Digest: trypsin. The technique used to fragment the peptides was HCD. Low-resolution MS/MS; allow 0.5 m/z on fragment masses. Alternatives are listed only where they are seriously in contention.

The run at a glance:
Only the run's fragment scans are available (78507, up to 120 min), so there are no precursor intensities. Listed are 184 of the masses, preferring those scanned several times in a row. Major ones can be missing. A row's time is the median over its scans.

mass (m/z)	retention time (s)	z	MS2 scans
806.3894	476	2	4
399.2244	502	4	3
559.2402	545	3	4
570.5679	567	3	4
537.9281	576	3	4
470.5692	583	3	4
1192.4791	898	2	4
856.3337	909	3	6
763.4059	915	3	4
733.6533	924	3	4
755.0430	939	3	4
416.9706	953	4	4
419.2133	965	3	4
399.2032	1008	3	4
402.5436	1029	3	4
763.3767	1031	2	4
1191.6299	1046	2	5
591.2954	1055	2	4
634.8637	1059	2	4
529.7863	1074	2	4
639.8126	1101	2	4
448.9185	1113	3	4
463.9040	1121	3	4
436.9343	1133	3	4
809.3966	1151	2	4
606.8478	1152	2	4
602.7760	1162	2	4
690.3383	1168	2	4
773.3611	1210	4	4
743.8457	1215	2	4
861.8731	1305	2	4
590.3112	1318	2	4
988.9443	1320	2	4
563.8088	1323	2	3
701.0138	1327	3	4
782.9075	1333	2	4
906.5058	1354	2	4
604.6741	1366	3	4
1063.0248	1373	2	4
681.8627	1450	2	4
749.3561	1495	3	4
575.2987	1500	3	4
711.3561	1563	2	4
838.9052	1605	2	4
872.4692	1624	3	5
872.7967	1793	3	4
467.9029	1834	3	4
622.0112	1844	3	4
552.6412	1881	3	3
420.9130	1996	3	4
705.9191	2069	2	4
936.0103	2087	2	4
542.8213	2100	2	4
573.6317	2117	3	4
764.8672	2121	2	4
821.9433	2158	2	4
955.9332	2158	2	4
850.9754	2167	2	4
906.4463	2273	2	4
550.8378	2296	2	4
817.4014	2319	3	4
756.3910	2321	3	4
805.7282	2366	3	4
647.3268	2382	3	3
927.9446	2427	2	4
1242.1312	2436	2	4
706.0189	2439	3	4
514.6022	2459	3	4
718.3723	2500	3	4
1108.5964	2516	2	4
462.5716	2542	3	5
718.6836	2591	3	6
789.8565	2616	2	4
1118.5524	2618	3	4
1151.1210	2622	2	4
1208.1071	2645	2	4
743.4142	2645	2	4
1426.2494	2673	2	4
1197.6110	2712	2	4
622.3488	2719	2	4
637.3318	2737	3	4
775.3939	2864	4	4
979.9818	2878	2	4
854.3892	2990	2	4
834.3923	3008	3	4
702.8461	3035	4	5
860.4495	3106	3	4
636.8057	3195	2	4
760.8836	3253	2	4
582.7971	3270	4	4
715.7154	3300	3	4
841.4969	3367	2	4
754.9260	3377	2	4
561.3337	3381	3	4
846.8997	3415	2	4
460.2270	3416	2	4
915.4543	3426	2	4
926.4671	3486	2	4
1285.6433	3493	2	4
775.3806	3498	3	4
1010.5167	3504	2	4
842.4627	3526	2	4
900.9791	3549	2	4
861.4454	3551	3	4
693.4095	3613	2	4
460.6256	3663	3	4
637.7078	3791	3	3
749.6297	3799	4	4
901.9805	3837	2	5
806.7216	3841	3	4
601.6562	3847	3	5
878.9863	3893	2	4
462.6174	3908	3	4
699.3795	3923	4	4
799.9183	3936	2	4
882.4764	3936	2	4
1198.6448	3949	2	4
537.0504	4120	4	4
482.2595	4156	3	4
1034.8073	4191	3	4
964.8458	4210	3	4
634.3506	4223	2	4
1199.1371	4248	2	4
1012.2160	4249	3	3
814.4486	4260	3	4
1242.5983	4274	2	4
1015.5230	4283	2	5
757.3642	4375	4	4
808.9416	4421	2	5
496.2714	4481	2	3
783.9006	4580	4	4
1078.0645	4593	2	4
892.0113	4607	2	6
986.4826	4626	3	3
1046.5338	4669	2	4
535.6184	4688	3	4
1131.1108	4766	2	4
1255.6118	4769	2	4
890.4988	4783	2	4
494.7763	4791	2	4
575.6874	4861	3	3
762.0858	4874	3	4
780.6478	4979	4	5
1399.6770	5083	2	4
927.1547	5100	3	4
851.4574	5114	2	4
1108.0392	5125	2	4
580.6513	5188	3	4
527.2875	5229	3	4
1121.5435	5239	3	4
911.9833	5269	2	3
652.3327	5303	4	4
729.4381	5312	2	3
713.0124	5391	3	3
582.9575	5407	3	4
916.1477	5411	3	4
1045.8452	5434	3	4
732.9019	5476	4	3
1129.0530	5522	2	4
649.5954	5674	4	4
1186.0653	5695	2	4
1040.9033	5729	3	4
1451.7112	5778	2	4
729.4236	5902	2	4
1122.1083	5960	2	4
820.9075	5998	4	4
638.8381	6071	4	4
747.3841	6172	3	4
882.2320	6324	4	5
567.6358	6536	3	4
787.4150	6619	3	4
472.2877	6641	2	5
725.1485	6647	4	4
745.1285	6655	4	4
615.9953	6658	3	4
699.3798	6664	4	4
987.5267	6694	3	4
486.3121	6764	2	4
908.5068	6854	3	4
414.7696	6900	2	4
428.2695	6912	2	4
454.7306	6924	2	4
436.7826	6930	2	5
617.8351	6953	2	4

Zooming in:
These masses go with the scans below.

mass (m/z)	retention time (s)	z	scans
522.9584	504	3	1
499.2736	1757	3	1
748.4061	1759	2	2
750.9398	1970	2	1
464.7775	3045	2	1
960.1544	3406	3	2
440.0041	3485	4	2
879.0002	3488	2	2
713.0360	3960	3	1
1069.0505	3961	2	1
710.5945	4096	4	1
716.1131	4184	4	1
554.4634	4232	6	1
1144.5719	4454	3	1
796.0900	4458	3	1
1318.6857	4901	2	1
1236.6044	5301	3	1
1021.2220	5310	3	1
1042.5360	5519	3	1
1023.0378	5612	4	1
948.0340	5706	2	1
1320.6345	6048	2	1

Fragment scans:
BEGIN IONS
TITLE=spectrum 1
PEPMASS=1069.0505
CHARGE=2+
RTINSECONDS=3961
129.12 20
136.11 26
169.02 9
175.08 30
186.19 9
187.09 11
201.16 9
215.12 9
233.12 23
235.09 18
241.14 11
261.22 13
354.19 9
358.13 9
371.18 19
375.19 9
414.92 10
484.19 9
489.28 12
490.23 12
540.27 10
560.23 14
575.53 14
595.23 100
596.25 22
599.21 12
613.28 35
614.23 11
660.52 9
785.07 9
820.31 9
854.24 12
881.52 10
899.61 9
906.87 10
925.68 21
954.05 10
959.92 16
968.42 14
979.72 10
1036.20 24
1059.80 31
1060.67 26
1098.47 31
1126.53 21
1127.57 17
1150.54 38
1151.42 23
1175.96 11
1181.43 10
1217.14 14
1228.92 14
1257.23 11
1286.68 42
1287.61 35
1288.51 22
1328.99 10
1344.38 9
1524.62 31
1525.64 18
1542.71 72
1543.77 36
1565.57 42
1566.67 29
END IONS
Top candidate: ITRIEPSLEAAFVDYGAER - very high, 99%
Annotated peaks: y1 +R (175.08), y3 +AE (375.19), y5 +YG (595.23), y10 (1098.47), y14 (1524.62), b2 +IT (215.12), b3 +R (371.18), b4 +I (484.19), b5 +E (613.28), b14 (1542.71), y3-NH3 (358.13), b3-NH3 (354.19), a2 (187.09), precursor-H2O²⁺ (1059.80), immonium Y (136.11), b5 isotope (614.23), y14 isotope (1525.64), b14 isotope (1543.77)

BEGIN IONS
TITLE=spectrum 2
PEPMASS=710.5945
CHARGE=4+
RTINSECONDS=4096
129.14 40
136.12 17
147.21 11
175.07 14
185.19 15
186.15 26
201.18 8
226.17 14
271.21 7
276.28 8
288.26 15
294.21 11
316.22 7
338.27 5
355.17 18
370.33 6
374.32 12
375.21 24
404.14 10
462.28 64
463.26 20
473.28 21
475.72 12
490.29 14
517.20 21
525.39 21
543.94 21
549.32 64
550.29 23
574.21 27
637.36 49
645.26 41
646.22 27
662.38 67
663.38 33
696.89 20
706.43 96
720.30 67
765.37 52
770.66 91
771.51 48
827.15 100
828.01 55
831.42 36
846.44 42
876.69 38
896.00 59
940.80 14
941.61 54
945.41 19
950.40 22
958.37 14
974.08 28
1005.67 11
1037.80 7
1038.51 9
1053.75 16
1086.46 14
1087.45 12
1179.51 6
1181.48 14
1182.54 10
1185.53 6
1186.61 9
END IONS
Top candidate: MRFGIDMNTDHTLEEVGKQFDVTR - very high, 99%
Annotated peaks: y1 +R (175.07), y2 +T (276.28), y3 +V (375.21), y4 +D (490.29), y5 +F (637.36), y6 +Q (765.37), y8 +GK (950.40), y8²⁺ (475.72), y9²⁺ +V (525.39), b2 +MR (288.26), b6 (720.30), b10 (1181.48), b14²⁺ (831.42), b15²⁺ +E (896.00), b16²⁺ +V (945.41), b17²⁺ +G (974.08), b18²⁺ +K (1037.80), y4-NH3 (473.28), b2-NH3 (271.21), precursor-H2O⁴⁺ (706.43), b10 isotope (1182.54)

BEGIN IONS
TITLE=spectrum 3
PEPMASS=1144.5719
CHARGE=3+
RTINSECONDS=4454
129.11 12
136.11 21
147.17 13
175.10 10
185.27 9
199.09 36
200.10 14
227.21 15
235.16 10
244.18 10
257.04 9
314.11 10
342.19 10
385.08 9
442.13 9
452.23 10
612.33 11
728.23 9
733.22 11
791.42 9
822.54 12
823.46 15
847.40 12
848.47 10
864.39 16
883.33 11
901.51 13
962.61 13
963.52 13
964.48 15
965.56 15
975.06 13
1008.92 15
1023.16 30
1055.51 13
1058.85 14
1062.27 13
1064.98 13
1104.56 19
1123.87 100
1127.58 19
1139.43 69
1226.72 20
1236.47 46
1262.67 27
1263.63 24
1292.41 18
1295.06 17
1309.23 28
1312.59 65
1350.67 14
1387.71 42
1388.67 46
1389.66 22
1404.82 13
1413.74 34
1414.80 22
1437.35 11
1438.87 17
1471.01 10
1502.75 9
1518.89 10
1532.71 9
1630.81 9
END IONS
Top candidate: none found

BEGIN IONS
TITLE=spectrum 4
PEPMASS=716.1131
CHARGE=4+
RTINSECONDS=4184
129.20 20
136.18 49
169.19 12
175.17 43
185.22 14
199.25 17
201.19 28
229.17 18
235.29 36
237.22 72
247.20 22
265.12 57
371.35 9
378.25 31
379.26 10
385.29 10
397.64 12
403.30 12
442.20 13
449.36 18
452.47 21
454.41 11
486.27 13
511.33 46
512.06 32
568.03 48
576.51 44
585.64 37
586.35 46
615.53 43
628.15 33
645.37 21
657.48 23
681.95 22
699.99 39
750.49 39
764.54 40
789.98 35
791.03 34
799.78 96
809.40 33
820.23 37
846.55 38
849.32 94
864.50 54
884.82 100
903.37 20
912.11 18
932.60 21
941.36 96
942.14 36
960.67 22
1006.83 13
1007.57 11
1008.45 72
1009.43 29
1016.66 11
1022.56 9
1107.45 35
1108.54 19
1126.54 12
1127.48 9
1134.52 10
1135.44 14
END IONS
Top candidate: [Gln->pyro-Glu]-QYEPHRINIIDTPGHVDFTIEVER - very high, 99%
Annotated peaks: y1 +R (175.17), y3 +VE (403.30), y5 +IE (645.37), y8 +DFT (1008.45), y9 +V (1107.45), y12²⁺ +PGH (699.99), y13²⁺ +T (750.49), y15²⁺ +ID (864.50), y21³⁺ (820.23), b6²⁺ (397.64), b7²⁺ +I (454.41), b8²⁺ +N (511.33), b9 +I (1134.52), b9²⁺ (568.03), b11²⁺ +ID (681.95), b14²⁺ +TPG (809.40), b15³⁺ +H (585.64), a2 (247.20), immonium Y (136.18), y8 isotope (1009.43), y9 isotope (1108.54)

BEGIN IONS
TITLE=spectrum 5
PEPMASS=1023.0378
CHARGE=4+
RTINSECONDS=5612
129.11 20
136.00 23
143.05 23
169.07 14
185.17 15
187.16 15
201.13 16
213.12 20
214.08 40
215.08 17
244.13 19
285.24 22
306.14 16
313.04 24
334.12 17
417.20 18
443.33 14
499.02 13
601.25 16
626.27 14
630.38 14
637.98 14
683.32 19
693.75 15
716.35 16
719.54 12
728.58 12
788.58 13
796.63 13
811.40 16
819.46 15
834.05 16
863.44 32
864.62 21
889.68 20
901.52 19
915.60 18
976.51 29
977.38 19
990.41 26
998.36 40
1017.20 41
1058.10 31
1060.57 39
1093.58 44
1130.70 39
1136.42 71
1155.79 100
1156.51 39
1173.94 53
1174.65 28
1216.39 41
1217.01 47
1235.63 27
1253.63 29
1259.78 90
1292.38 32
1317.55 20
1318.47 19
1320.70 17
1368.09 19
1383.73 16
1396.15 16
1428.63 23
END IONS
Top candidate: AAAVEQLQVWGQRNNIPVIAQHTGADSASVIFDAIQAAK at M+1 - low, 40%; or AAAVEQLQVWGQRN[Deamidated]NIPVIAQHTGADSASVIFDAIQAAK - very low, 15%; or AAAVEQLQVWGQRNN[Deamidated]IPVIAQHTGADSASVIFDAIQAAK - very low, 15%; or AAAVEQLQVWGQRNNIPVIAQ[Deamidated]HTGADSASVIFDAIQAAK - very low, 10%
Annotated peaks, taking the likeliest candidate: y4 (417.20), y6 +AI (601.25), y7 +D (716.35), y8 +F (863.44), y9 +I (976.51), y13 (1320.70), y18²⁺ (901.52), y23²⁺ (1155.79), y29³⁺ (998.36), y30³⁺ +W (1060.57), y31³⁺ +V (1093.58), y33³⁺ +LQ (1173.94), y34³⁺ +Q (1216.39), b2 +AA (143.05), b3 +A (214.08), b4 +V (313.04), b7 +EQL (683.32), b8 +Q (811.40), b13²⁺ (719.54), b27²⁺ (1428.63), y1-H2O (129.11), y2-NH3 (201.13), y8 isotope (864.62), y9 isotope (977.38)

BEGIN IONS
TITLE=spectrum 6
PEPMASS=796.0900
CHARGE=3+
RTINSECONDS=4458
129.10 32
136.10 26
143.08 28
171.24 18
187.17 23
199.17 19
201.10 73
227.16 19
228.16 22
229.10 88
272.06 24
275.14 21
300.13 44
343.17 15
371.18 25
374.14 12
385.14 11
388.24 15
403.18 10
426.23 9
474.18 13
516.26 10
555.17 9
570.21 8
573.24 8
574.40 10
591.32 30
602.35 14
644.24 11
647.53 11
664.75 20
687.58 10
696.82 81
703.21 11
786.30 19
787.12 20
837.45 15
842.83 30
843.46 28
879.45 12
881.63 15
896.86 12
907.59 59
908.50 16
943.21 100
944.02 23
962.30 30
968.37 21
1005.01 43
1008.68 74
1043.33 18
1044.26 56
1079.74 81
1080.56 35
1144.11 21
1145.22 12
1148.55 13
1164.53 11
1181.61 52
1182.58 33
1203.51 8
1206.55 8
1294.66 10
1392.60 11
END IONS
Top candidate: VEAAMAELNYIPNRVAQQLAGK - very high, 99%
Annotated peaks: y3 +AGK (275.14), y4 +L (388.24), y5 +Q (516.26), y6 +Q (644.24), y11 (1181.61), y11²⁺ (591.32), y12 +I (1294.66), y14²⁺ +NY (786.30), y15²⁺ +L (842.83), y16²⁺ +E (907.59), y17²⁺ +A (943.21), y18²⁺ +M (1008.68), y19²⁺ +A (1044.26), y19³⁺ (696.82), y20²⁺ +A (1079.74), y21²⁺ +E (1144.11), b2 +VE (229.10), b3 +A (300.13), b4 +A (371.18), b6 +MA (573.24), b14²⁺ (787.12), y1-H2O (129.10), y2-NH3 (187.17), b6-H2O (555.17), a2 (201.10), a3 (272.06), a4 (343.17), a5 (474.18), immonium Y (136.10), y11 isotope (1182.58)

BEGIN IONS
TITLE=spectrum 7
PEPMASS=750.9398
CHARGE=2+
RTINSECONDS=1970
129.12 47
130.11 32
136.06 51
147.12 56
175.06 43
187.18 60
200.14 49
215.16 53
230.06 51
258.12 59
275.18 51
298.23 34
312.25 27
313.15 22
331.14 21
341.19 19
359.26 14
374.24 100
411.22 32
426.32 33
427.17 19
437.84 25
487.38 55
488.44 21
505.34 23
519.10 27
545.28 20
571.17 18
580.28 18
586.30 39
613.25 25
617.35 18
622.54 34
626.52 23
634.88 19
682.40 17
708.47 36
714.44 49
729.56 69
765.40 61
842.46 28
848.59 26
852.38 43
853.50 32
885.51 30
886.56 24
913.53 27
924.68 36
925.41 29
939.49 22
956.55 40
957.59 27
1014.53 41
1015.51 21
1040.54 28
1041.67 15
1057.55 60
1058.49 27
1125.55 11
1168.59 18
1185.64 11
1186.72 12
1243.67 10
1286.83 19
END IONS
Top candidate: ITTQTAK[Carbamyl]QVIVQK - high, 90%
Annotated peaks: y1 +K (147.12), y2 +Q (275.18), y3 +V (374.24), y4 +I (487.38), y5 +V (586.30), y6 +Q (714.44), y7 +K[Carbamyl] (885.51), y8 +A (956.55), y9 +T (1057.55), y10 +Q (1185.64), y11 +T (1286.83), b2 +IT (215.16), b5 +TQT (545.28), b9 (1014.53), y1-H2O (129.12), y8-NH3 (939.49), y9-NH3 (1040.54), y10-NH3 (1168.59), y11-H2O²⁺ (634.88), b3-H2O (298.23), b4-H2O (426.32), a2 (187.18), y4 isotope (488.44), y8 isotope (957.59), b9 isotope (1015.51), y9-NH3 isotope (1041.67), y9 isotope (1058.49)

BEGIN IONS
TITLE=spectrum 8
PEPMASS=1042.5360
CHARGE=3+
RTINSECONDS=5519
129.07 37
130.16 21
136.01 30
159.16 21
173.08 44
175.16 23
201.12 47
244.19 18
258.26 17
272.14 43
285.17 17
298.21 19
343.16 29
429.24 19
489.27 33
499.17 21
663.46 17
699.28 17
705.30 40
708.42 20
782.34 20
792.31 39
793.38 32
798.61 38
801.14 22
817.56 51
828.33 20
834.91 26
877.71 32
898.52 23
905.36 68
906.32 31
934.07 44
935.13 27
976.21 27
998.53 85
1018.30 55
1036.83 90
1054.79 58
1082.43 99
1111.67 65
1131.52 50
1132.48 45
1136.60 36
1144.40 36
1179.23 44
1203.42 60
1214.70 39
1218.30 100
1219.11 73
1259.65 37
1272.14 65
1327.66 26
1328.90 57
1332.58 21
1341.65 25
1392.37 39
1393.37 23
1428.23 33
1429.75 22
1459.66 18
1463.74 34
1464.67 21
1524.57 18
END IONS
Top candidate: SLAAQLDAAFRQGEHTGIQLILSGEESQR - very high, 99%
Annotated peaks: y1 +R (175.16), y6 (705.30), y7 +S (792.31), y8 +L (905.36), y9 +I (1018.30), y10 +L (1131.52), y11 +Q (1259.65), y13 +GI (1429.75), y15²⁺ +HT (834.91), y25²⁺ (1392.37), y27²⁺ +AA (1463.74), b2 +SL (201.12), b3 +A (272.14), b4 +A (343.16), b7 +QLD (699.28), b15²⁺ (798.61), b17²⁺ +TG (877.71), b18²⁺ +I (934.07), b20²⁺ +QL (1054.79), y2-H2O (285.17), a2 (173.08), a3 (244.19), precursor-H2O³⁺ (1036.83), y8 isotope (906.32), y10 isotope (1132.48)

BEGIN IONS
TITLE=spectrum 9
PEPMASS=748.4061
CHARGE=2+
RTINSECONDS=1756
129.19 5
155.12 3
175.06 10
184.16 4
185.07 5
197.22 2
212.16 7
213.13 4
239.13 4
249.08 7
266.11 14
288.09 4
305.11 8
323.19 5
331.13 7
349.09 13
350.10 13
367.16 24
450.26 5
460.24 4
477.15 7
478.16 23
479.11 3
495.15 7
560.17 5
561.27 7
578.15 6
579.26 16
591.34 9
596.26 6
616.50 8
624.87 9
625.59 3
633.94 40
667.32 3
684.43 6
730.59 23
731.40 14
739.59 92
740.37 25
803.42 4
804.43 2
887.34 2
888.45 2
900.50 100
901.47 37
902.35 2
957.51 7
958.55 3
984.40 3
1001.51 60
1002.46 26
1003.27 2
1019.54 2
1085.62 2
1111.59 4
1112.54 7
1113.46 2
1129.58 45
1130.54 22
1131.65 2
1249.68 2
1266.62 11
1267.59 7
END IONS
Top candidate: QTHQTPVIMLTAR - very high, 99%
Annotated peaks: y1 +R (175.06), y4 +LTA (460.24), y5 +M (591.34), y7 +VI (803.42), y8 +P (900.50), y9 +T (1001.51), y10 +Q (1129.58), y11 +H (1266.62), y11²⁺ (633.94), y12²⁺ +T (684.43), b3 +QTH (367.16), b4 +Q (495.15), b5 +T (596.26), y10-H2O (1111.59), y10-NH3 (1112.54), y11-NH3 (1249.68), y11-H2O²⁺ (624.87), b2-H2O (212.16), b3-H2O (349.09), b3-NH3 (350.10), b4-H2O (477.15), b4-NH3 (478.16), b5-H2O (578.15), b5-NH3 (579.26), b8-H2O (887.34), b9-NH3 (1019.54), precursor-H2O²⁺ (739.59), b4-NH3 isotope (479.11), y7 isotope (804.43), y8 isotope (901.47), y9 isotope (1002.46), y10-NH3 isotope (1113.46), y10 isotope (1130.54), y11 isotope (1267.59)

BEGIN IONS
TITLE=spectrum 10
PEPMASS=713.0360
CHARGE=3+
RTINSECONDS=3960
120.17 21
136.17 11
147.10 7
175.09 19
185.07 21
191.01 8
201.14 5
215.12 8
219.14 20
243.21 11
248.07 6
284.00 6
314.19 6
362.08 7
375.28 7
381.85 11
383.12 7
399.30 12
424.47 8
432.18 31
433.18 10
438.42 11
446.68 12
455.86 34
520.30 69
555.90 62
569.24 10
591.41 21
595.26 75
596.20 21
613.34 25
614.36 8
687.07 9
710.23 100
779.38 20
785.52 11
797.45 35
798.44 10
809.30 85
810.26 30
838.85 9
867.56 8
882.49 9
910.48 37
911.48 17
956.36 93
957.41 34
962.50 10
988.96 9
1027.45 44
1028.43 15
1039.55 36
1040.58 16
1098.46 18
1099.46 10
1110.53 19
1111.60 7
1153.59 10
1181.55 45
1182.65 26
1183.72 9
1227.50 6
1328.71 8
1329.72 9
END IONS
Same neutral mass as scan 1, at another charge and at about the same time. Recurring here: scan 1's b2, b5, y1, y3, y5 and y10.
Top candidate: ITRIEPSLEAAFVDYGAER - very high, 99%
Annotated peaks: y1 +R (175.09), y3 +AE (375.28), y4 +G (432.18), y5 +Y (595.26), y6 +D (710.23), y7 +V (809.30), y8 +F (956.36), y9 +A (1027.45), y10 +A (1098.46), y11 +E (1227.50), b2 +IT (215.12), b5 +RIE (613.34), b7 +PS (797.45), b7²⁺ (399.30), b8 +L (910.48), b8²⁺ (455.86), b9 +E (1039.55), b9²⁺ (520.30), b10 +A (1110.53), b10²⁺ (555.90), b11 +A (1181.55), b11²⁺ (591.41), b12 +F (1328.71), b7-H2O (779.38), immonium F (120.17), immonium Y (136.17), y4 isotope (433.18), y5 isotope (596.20), b7 isotope (798.44), y7 isotope (810.26), b8 isotope (911.48), y8 isotope (957.41), y9 isotope (1028.43), b9 isotope (1040.58), y10 isotope (1099.46), b10 isotope (1111.60), b11 isotope (1182.65)

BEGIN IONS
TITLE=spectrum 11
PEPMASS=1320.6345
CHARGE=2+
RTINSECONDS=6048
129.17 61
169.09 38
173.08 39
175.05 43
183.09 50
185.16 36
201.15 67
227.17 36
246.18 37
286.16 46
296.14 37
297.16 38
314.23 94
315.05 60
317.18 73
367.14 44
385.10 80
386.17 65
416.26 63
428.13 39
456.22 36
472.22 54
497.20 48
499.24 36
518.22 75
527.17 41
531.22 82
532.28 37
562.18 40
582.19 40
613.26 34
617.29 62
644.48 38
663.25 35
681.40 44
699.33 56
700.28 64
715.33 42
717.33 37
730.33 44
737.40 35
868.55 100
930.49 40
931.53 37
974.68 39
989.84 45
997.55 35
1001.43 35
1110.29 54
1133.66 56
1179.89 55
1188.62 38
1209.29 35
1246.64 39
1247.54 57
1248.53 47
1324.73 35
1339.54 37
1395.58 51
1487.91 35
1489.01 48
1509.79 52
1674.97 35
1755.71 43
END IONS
Top candidate: SLIASQVWDMNFDSDTN[Deamidated]AIDVAVK - high, 95%
Annotated peaks: y2 +VK (246.18), y3 +A (317.18), y4 +V (416.26), y5 +D (531.22), y6 +I (644.48), y7 +A (715.33), y11 (1133.66), y12 +D (1248.53), y13 +F (1395.58), y14 +N (1509.79), y16 +DM (1755.71), b2 +SL (201.15), b3 +I (314.23), b4 +A (385.10), b5 +S (472.22), b7 +QV (699.33), b2-H2O (183.09), b3-H2O (296.14), b4-H2O (367.14), a2 (173.08), a3 (286.16), y5 isotope (532.28)

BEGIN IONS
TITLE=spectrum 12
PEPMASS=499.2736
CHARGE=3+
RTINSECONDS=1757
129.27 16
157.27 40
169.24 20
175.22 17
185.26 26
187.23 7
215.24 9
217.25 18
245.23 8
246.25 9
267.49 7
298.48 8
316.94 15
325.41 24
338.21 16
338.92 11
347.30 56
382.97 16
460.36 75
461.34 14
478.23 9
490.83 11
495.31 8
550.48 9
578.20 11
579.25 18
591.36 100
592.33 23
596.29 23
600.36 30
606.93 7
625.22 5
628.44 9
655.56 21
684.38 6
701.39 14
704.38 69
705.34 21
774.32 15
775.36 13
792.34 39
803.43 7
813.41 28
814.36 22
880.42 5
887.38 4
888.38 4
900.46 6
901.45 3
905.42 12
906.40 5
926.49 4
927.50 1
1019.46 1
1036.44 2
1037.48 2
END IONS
Same neutral mass as scan 9, in a different charge state and at about the same time. The peaks in common include scan 9's b4, b5, y1, y4, y5, y7, y8 and y12²⁺.
Top candidate: QTHQTPVIMLTAR - very high, 99%
Annotated peaks: y1 +R (175.22), y2 +A (246.25), y4 +LT (460.36), y5 +M (591.36), y6 +I (704.38), y7 +V (803.43), y8 +P (900.46), y12²⁺ (684.38), b4 (495.31), b5 +T (596.29), b7 +PV (792.34), b8 +I (905.42), b9 +M (1036.44), y1-H2O (157.27), b4-NH3 (478.23), b5-H2O (578.20), b5-NH3 (579.25), b6-H2O²⁺ (338.21), b7-H2O (774.32), b8-H2O (887.38), y3 or b6²⁺ (347.30), y4 isotope (461.34), y5 isotope (592.33), y6 isotope (705.34), y8 isotope (901.45), b8 isotope (906.40), b9 isotope (1037.48)

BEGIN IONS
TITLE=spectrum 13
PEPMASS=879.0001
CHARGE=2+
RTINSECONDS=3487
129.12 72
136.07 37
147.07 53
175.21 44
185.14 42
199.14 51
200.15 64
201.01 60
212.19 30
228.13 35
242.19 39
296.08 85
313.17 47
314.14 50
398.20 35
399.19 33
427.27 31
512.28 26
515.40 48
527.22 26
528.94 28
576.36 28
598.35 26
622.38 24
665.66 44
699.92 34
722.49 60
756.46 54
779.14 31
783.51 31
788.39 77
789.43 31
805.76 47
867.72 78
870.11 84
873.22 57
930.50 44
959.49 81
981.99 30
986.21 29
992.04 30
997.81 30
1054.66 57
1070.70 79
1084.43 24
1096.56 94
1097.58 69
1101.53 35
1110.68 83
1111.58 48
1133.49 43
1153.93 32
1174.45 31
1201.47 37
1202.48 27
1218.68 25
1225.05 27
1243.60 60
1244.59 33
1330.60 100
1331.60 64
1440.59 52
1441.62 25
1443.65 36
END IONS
Top candidate: LSIISFHSLEDRIVK - very high, 99%
Annotated peaks: y1 +K (147.07), y4 +RIV (515.40), y8 (959.49), y9 +H (1096.56), y10 +F (1243.60), y10²⁺ (622.38), y11 +S (1330.60), y12 +I (1443.65), y12²⁺ (722.49), y13²⁺ +I (779.14), b3 +LSI (314.14), b4 +I (427.27), b12²⁺ (699.92), b13²⁺ +I (756.46), y1-H2O (129.12), y2-H2O (228.13), precursor-H2O²⁺ (870.11), y9 isotope (1097.58), y10 isotope (1244.59), y11 isotope (1331.60)

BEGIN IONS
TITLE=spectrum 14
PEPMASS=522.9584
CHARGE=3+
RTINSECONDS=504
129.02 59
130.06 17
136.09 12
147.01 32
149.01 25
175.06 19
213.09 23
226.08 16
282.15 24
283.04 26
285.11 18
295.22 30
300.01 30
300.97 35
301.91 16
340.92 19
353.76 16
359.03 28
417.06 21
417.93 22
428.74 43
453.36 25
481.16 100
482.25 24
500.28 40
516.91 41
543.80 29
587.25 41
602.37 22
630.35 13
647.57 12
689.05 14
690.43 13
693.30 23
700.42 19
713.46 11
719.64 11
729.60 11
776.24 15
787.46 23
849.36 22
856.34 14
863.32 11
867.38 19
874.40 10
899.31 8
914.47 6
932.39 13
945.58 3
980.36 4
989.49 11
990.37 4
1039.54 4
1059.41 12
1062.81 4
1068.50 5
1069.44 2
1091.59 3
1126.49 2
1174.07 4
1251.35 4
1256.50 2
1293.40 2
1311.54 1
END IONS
Top candidate: RVPGAPDSSLSPQKK - very high, 99%
Annotated peaks: y1 +K (147.01), y4 +PQK (500.28), y5 +S (587.25), y6 +L (700.42), y7 +S (787.46), y8 +S (874.40), y9 +D (989.49), y10²⁺ +P (543.80), y13 +PGA (1311.54), b5 (481.16), b7 +PD (693.30), b9 +SS (867.38), b10 +L (980.36), y8-H2O²⁺ (428.74), y10-H2O (1068.50), b9-H2O (849.36), a1 or y1-H2O (129.02), precursor-H2O³⁺ (516.91), y9 isotope (990.37)

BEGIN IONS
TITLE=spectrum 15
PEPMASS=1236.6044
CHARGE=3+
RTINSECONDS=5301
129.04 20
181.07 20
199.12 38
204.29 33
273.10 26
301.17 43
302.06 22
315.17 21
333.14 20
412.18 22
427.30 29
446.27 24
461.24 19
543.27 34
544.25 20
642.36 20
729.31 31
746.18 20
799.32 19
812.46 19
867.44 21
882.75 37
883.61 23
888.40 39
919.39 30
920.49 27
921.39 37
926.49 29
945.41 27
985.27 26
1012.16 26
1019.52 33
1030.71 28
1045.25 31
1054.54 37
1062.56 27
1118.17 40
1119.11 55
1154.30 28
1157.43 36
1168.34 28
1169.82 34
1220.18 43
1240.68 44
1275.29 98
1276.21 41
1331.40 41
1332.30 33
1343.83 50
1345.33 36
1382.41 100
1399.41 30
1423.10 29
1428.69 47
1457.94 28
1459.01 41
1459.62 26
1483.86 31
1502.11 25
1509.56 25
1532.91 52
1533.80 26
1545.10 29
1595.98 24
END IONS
Top candidate: HYEIVFMVHPDQSEQVPGM[Oxidation]IERYTGAITGAEGK at M+2 - low, 55%; or HYEIVFMVHPDQSEQ[Deamidated]VPGM[Oxidation]IERYTGAITGAEGK at M+1 - very low, 20%; or HYEIVFMVHPDQ[Deamidated]SEQVPGM[Oxidation]IERYTGAITGAEGK at M+1 - very low, 10%; or HYEIVFMVHPDQSEQVP[Oxidation]GMIERYTGAITGAEGK at M+2 - very low, 5%
Annotated peaks, taking the likeliest candidate: y2 +GK (204.29), y3 +E (333.14), y5 +GA (461.24), y8 +AIT (746.18), y22²⁺ (1169.82), y27²⁺ (1459.01), y28²⁺ +F (1532.91), b2 +HY (301.17), b4 +EI (543.27), b5 +V (642.36), b8 +FMV (1019.52), b15²⁺ (921.39), y1-H2O (129.04), y3-H2O (315.17), b3-H2O (412.18), a2 (273.10), b31³⁺ or b20-H2O²⁺ (1168.34)

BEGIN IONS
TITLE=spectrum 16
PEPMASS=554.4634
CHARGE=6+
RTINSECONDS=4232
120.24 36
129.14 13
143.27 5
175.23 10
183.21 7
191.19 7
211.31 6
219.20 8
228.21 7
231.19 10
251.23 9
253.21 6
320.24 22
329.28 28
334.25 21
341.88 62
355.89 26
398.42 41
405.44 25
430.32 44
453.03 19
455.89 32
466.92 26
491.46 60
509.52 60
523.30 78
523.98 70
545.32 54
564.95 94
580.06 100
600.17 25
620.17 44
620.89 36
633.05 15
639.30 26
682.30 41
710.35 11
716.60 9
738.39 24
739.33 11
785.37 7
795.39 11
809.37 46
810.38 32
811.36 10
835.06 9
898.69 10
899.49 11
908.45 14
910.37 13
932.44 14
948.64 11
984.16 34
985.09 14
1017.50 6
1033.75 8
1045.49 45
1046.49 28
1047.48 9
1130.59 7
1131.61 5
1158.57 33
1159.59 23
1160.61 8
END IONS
Top candidate: LKEREEFLIPIYHQVAVQFADLHDTPGR - very high, 99%
Annotated peaks: y1 +R (175.23), y3 +PG (329.28), y4 +T (430.32), y5 +D (545.32), y6 +H (682.30), y6²⁺ (341.88), y7 +L (795.39), y7²⁺ (398.42), y8 +D (910.37), y8²⁺ (455.89), y9²⁺ +A (491.46), y10²⁺ +F (564.95), y14³⁺ (509.52), b6 (785.37), b7 +F (932.44), b7²⁺ (466.92), b8 +L (1045.49), b8²⁺ (523.30), b9 +I (1158.57), b9²⁺ (580.06), b13²⁺ (835.06), b15²⁺ +QV (948.64), b15³⁺ (633.05), b16²⁺ +A (984.16), b17²⁺ +V (1033.75), b5-NH3 (639.30), a8 (1017.50), immonium F (120.24), b8 isotope (1046.49), b9 isotope (1159.59)

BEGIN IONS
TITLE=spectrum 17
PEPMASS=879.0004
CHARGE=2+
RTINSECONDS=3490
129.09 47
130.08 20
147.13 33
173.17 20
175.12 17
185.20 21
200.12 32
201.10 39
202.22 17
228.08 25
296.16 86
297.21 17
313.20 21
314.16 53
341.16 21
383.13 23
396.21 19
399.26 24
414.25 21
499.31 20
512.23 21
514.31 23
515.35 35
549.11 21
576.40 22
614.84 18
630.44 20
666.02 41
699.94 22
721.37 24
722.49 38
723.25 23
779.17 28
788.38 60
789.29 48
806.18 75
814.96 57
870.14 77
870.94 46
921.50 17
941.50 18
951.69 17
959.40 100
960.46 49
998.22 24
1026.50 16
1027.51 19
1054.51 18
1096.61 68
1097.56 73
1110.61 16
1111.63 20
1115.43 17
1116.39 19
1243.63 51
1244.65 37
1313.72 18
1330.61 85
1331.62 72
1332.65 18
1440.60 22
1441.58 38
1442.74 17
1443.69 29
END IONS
Same precursor as scan 13 and at about the same time. Recurring here: that scan's y4, y8, y9, y10, y11, y12, y12²⁺ and y13²⁺.
Top candidate: LSIISFHSLEDRIVK - very high, 99%
Annotated peaks: y1 +K (147.13), y4 +RIV (515.35), y5 +D (630.44), y8 +SLE (959.40), y9 +H (1096.61), y9²⁺ (549.11), y10 +F (1243.63), y11 +S (1330.61), y11²⁺ (666.02), y12 +I (1443.69), y12²⁺ (722.49), y13²⁺ +I (779.17), b2 +LS (201.10), b3 +I (314.16), b5 +IS (514.31), b12²⁺ (699.94), b14²⁺ +IV (806.18), y1-H2O (129.09), y2-H2O (228.08), y3-H2O (341.16), y8-H2O (941.50), y11-NH3 (1313.72), b3-H2O (296.16), a2 (173.17), a4 (399.26), precursor-H2O²⁺ (870.14), y8 isotope (960.46), y10 isotope (1244.65), y11 isotope (1331.62)

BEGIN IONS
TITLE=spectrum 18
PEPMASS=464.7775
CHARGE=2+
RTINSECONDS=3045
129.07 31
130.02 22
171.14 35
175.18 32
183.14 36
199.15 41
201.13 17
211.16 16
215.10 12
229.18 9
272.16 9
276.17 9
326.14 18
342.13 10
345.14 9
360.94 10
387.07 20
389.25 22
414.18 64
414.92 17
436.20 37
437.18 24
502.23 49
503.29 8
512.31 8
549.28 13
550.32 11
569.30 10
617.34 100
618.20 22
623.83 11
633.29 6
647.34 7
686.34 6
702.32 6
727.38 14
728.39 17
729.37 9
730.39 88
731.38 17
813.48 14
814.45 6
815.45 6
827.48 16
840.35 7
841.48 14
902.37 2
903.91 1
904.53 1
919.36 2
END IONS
Top candidate: TPLDILTR - very high, 99%
Annotated peaks: y1 +R (175.18), y2 +T (276.17), y3 +L (389.25), y4 +I (502.23), y5 +D (617.34), y6 +L (730.39), y7 +P (827.48), y7²⁺ (414.18), b2 +TP (199.15), a2 (171.14), a5 (512.31), y4 isotope (503.29), y5 isotope (618.20), y6 isotope (731.38)

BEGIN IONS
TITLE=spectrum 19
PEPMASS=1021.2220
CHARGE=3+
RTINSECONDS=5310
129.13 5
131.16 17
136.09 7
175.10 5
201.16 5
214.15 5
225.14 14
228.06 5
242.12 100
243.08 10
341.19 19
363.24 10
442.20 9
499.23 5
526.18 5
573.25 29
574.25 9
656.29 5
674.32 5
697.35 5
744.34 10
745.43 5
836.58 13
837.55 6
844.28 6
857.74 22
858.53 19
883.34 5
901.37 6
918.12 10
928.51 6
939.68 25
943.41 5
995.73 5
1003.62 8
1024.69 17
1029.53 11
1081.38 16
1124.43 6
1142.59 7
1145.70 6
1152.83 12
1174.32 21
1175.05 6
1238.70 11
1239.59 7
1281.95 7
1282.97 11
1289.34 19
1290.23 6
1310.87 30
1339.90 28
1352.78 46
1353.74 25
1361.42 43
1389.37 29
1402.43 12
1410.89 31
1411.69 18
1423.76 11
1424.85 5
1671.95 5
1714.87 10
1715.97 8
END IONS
Top candidate: IQVTGSEGELGIYPGHAPLLTAIK[Carbamyl]PGMIR - high, 85%
Annotated peaks: y1 +R (175.10), y5 (573.25), y8 +AIK[Carbamyl] (928.51), y9 +T (1029.53), y10 +L (1142.59), y12 +PL (1352.78), y13 +A (1423.76), y16 +PGH (1714.87), y17²⁺ +Y (939.68), y19²⁺ +GI (1024.69), y20²⁺ +L (1081.38), y21²⁺ +E (1145.70), y22²⁺ +G (1174.32), y25²⁺ +GSE (1310.87), y26²⁺ +T (1361.42), y27²⁺ +V (1410.89), b2 +IQ (242.12), b3 +V (341.19), b4 +T (442.20), b5 +G (499.23), b9 (901.37), b13²⁺ (674.32), b2-NH3 (225.14), b7-H2O (697.35), b9-H2O (883.34), a2 (214.15), y6 or a8 (744.34), y23²⁺ or y11-NH3 (1238.70), immonium Y (136.09), y5 isotope (574.25), y12 isotope (1353.74), y13 isotope (1424.85), y16 isotope (1715.97)

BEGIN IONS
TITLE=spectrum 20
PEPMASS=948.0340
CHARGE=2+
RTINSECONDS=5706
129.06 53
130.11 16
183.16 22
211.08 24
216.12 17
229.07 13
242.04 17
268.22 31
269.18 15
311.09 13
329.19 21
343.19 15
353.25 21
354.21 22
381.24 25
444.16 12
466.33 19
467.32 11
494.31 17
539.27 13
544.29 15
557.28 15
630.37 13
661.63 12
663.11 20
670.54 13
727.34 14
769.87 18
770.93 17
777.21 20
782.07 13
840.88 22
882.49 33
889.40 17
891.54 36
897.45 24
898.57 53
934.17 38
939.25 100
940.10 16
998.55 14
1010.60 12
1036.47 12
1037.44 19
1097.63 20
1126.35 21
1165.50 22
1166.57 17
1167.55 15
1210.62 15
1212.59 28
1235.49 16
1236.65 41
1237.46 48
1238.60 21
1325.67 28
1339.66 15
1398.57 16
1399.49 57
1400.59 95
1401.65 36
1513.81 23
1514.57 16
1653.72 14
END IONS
Top candidate: KISQMPVILTPLHFDR - very low, 35%
Annotated peaks: y8 (998.55), y10 +VI (1210.62), y14 (1653.72), b2 +KI (242.04), b3 +S (329.19), b8 (897.45), b9 +L (1010.60), b12²⁺ +TPL (661.63), y4-NH3 (557.28), b3-H2O (311.09), precursor-H2O²⁺ (939.25)

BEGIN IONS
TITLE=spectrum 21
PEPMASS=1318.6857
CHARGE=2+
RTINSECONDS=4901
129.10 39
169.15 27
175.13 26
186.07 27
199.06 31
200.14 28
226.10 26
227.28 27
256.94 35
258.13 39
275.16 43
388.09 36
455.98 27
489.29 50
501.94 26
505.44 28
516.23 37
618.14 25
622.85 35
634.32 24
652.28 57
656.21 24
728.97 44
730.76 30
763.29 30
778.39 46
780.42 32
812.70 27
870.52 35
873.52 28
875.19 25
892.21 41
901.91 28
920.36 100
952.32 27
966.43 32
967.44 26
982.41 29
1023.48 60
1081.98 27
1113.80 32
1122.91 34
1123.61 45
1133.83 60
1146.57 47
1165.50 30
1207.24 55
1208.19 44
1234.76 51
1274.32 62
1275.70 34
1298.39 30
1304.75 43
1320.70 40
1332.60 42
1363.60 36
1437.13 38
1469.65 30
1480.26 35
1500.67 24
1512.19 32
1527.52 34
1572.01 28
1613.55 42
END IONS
Top candidate: IYDQMLRPEWPALGSVQYTIQK - very high, 99%
Annotated peaks: y2 +QK (275.16), y3 +I (388.09), y4 +T (489.29), y5 +Y (652.28), y6 +Q (780.42), y8 +SV (966.43), y9 +G (1023.48), y12 +PAL (1304.75), y19²⁺ (1122.91), b7 (920.36), b9 +PE (1146.57), b10 +W (1332.60), b12 +PA (1500.67), b13 +L (1613.55), y1-H2O (129.10), y6-NH3 (763.29), b4-H2O (501.94), b5-NH3 or y5-H2O (634.32)

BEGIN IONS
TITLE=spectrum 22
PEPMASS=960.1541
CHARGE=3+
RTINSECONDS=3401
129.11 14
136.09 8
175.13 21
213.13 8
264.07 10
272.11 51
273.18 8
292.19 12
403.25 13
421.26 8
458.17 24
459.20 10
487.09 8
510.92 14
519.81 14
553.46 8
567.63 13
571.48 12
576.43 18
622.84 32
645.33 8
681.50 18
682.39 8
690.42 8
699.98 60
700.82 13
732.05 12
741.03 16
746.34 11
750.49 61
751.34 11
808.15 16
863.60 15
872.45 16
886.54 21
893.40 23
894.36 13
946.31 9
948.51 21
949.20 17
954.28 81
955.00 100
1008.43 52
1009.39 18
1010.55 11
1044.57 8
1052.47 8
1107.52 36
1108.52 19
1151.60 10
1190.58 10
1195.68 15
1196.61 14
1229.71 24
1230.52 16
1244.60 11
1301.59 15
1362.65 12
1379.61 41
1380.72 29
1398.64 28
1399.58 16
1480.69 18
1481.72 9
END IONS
Relative to scan 4, this peptide measures about 17.02 Da heavier. Shared peaks include scan 4's y1, y3, y5, y8, y9, y12²⁺ and y13²⁺. Shifted by that mass, divided by the ion's charge: that scan's b8²⁺ to 519.81, b9 to 1151.60, b9²⁺ to 576.43, b11²⁺ to 690.42.
Top candidate: QYEPHRINIIDTPGHVDFTIEVER - very high, 99%
Annotated peaks: y1 +R (175.13), y3 +VE (403.25), y5 +IE (645.33), y6 +T (746.34), y7 +F (893.40), y8 +D (1008.43), y9 +V (1107.52), y10 +H (1244.60), y10²⁺ (622.84), y11 +G (1301.59), y12 +P (1398.64), y12²⁺ (699.98), y13²⁺ +T (750.49), y14²⁺ +D (808.15), b2 +QY (292.19), b3 +E (421.26), b8²⁺ (519.81), b9 +I (1151.60), b9²⁺ (576.43), b11 +ID (1379.61), b11²⁺ (690.42), b12 +T (1480.69), b12²⁺ (741.03), b15²⁺ +PGH (886.54), b11-NH3 (1362.65), b12-H2O²⁺ (732.05), a2 (264.07), y21²⁺ or b21-H2O²⁺ (1229.71), precursor-H2O³⁺ (954.28), immonium Y (136.09), y7 isotope (894.36), y8 isotope (1009.39), y9 isotope (1108.52), b11 isotope (1380.72), y12 isotope (1399.58), b12 isotope (1481.72)

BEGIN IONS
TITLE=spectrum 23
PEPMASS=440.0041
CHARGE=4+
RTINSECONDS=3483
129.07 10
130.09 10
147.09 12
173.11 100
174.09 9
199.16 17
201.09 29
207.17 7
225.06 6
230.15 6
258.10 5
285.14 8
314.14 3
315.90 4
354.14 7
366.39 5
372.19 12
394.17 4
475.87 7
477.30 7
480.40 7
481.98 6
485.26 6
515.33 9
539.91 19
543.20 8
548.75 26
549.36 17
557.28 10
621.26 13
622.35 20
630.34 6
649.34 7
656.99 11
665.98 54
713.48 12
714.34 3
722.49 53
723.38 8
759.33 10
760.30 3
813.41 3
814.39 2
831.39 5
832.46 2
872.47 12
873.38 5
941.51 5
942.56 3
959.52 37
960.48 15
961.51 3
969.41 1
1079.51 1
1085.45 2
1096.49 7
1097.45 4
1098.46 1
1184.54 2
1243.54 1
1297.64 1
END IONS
Same neutral mass as scan 17, in a different charge state and at about the same time. Shared peaks include scan 17's b3, y1, y4, y5, y8, y9, y11²⁺ and y12²⁺.
Top candidate: LSIISFHSLEDRIVK - very high, 99%
Annotated peaks: y1 +K (147.09), y4 +RIV (515.33), y5 +D (630.34), y5²⁺ (315.90), y6 +E (759.33), y7 +L (872.47), y8 +S (959.52), y8²⁺ (480.40), y9 +H (1096.49), y10²⁺ +F (622.35), y11²⁺ +S (665.98), y12²⁺ +I (722.49), b2 +LS (201.09), b3 +I (314.14), y1-H2O (129.07), y1-NH3 (130.09), y8-H2O (941.51), y9-H2O²⁺ (539.91), y11-H2O²⁺ (656.99), y12-H2O²⁺ (713.48), y14-H2O²⁺ (813.41), a2 (173.11), y9²⁺ or y14³⁺ (548.75), y6 isotope (760.30), y7 isotope (873.38), y8-H2O isotope (942.56), y8 isotope (960.48), y9 isotope (1097.45)

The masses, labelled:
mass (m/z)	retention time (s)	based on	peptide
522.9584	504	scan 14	RVPGAPDSSLSPQKK
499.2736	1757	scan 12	QTHQTPVIMLTAR
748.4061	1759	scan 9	QTHQTPVIMLTAR
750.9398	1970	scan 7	ITTQTAK[Carbamyl]QVIVQK
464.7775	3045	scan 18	TPLDILTR
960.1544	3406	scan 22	QYEPHRINIIDTPGHVDFTIEVER
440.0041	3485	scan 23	LSIISFHSLEDRIVK
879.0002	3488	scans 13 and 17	LSIISFHSLEDRIVK
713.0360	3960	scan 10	ITRIEPSLEAAFVDYGAER
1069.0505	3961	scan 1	ITRIEPSLEAAFVDYGAER
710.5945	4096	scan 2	MRFGIDMNTDHTLEEVGKQFDVTR
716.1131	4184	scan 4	[Gln->pyro-Glu]-QYEPHRINIIDTPGHVDFTIEVER
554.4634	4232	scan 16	LKEREEFLIPIYHQVAVQFADLHDTPGR
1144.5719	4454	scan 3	no label
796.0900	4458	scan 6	VEAAMAELNYIPNRVAQQLAGK
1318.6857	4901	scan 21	IYDQMLRPEWPALGSVQYTIQK
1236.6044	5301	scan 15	HYEIVFMVHPDQSEQVPGM[Oxidation]IERYTGAITGAEGK at M+2 (modification uncertain)
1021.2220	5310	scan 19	IQVTGSEGELGIYPGHAPLLTAIK[Carbamyl]PGMIR
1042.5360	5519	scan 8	SLAAQLDAAFRQGEHTGIQLILSGEESQR
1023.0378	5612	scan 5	AAAVEQLQVWGQRNNIPVIAQHTGADSASVIFDAIQAAK at M+1 (only a guess)
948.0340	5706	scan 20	KISQMPVILTPLHFDR (only a guess)
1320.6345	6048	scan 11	SLIASQVWDMNFDSDTN[Deamidated]AIDVAVK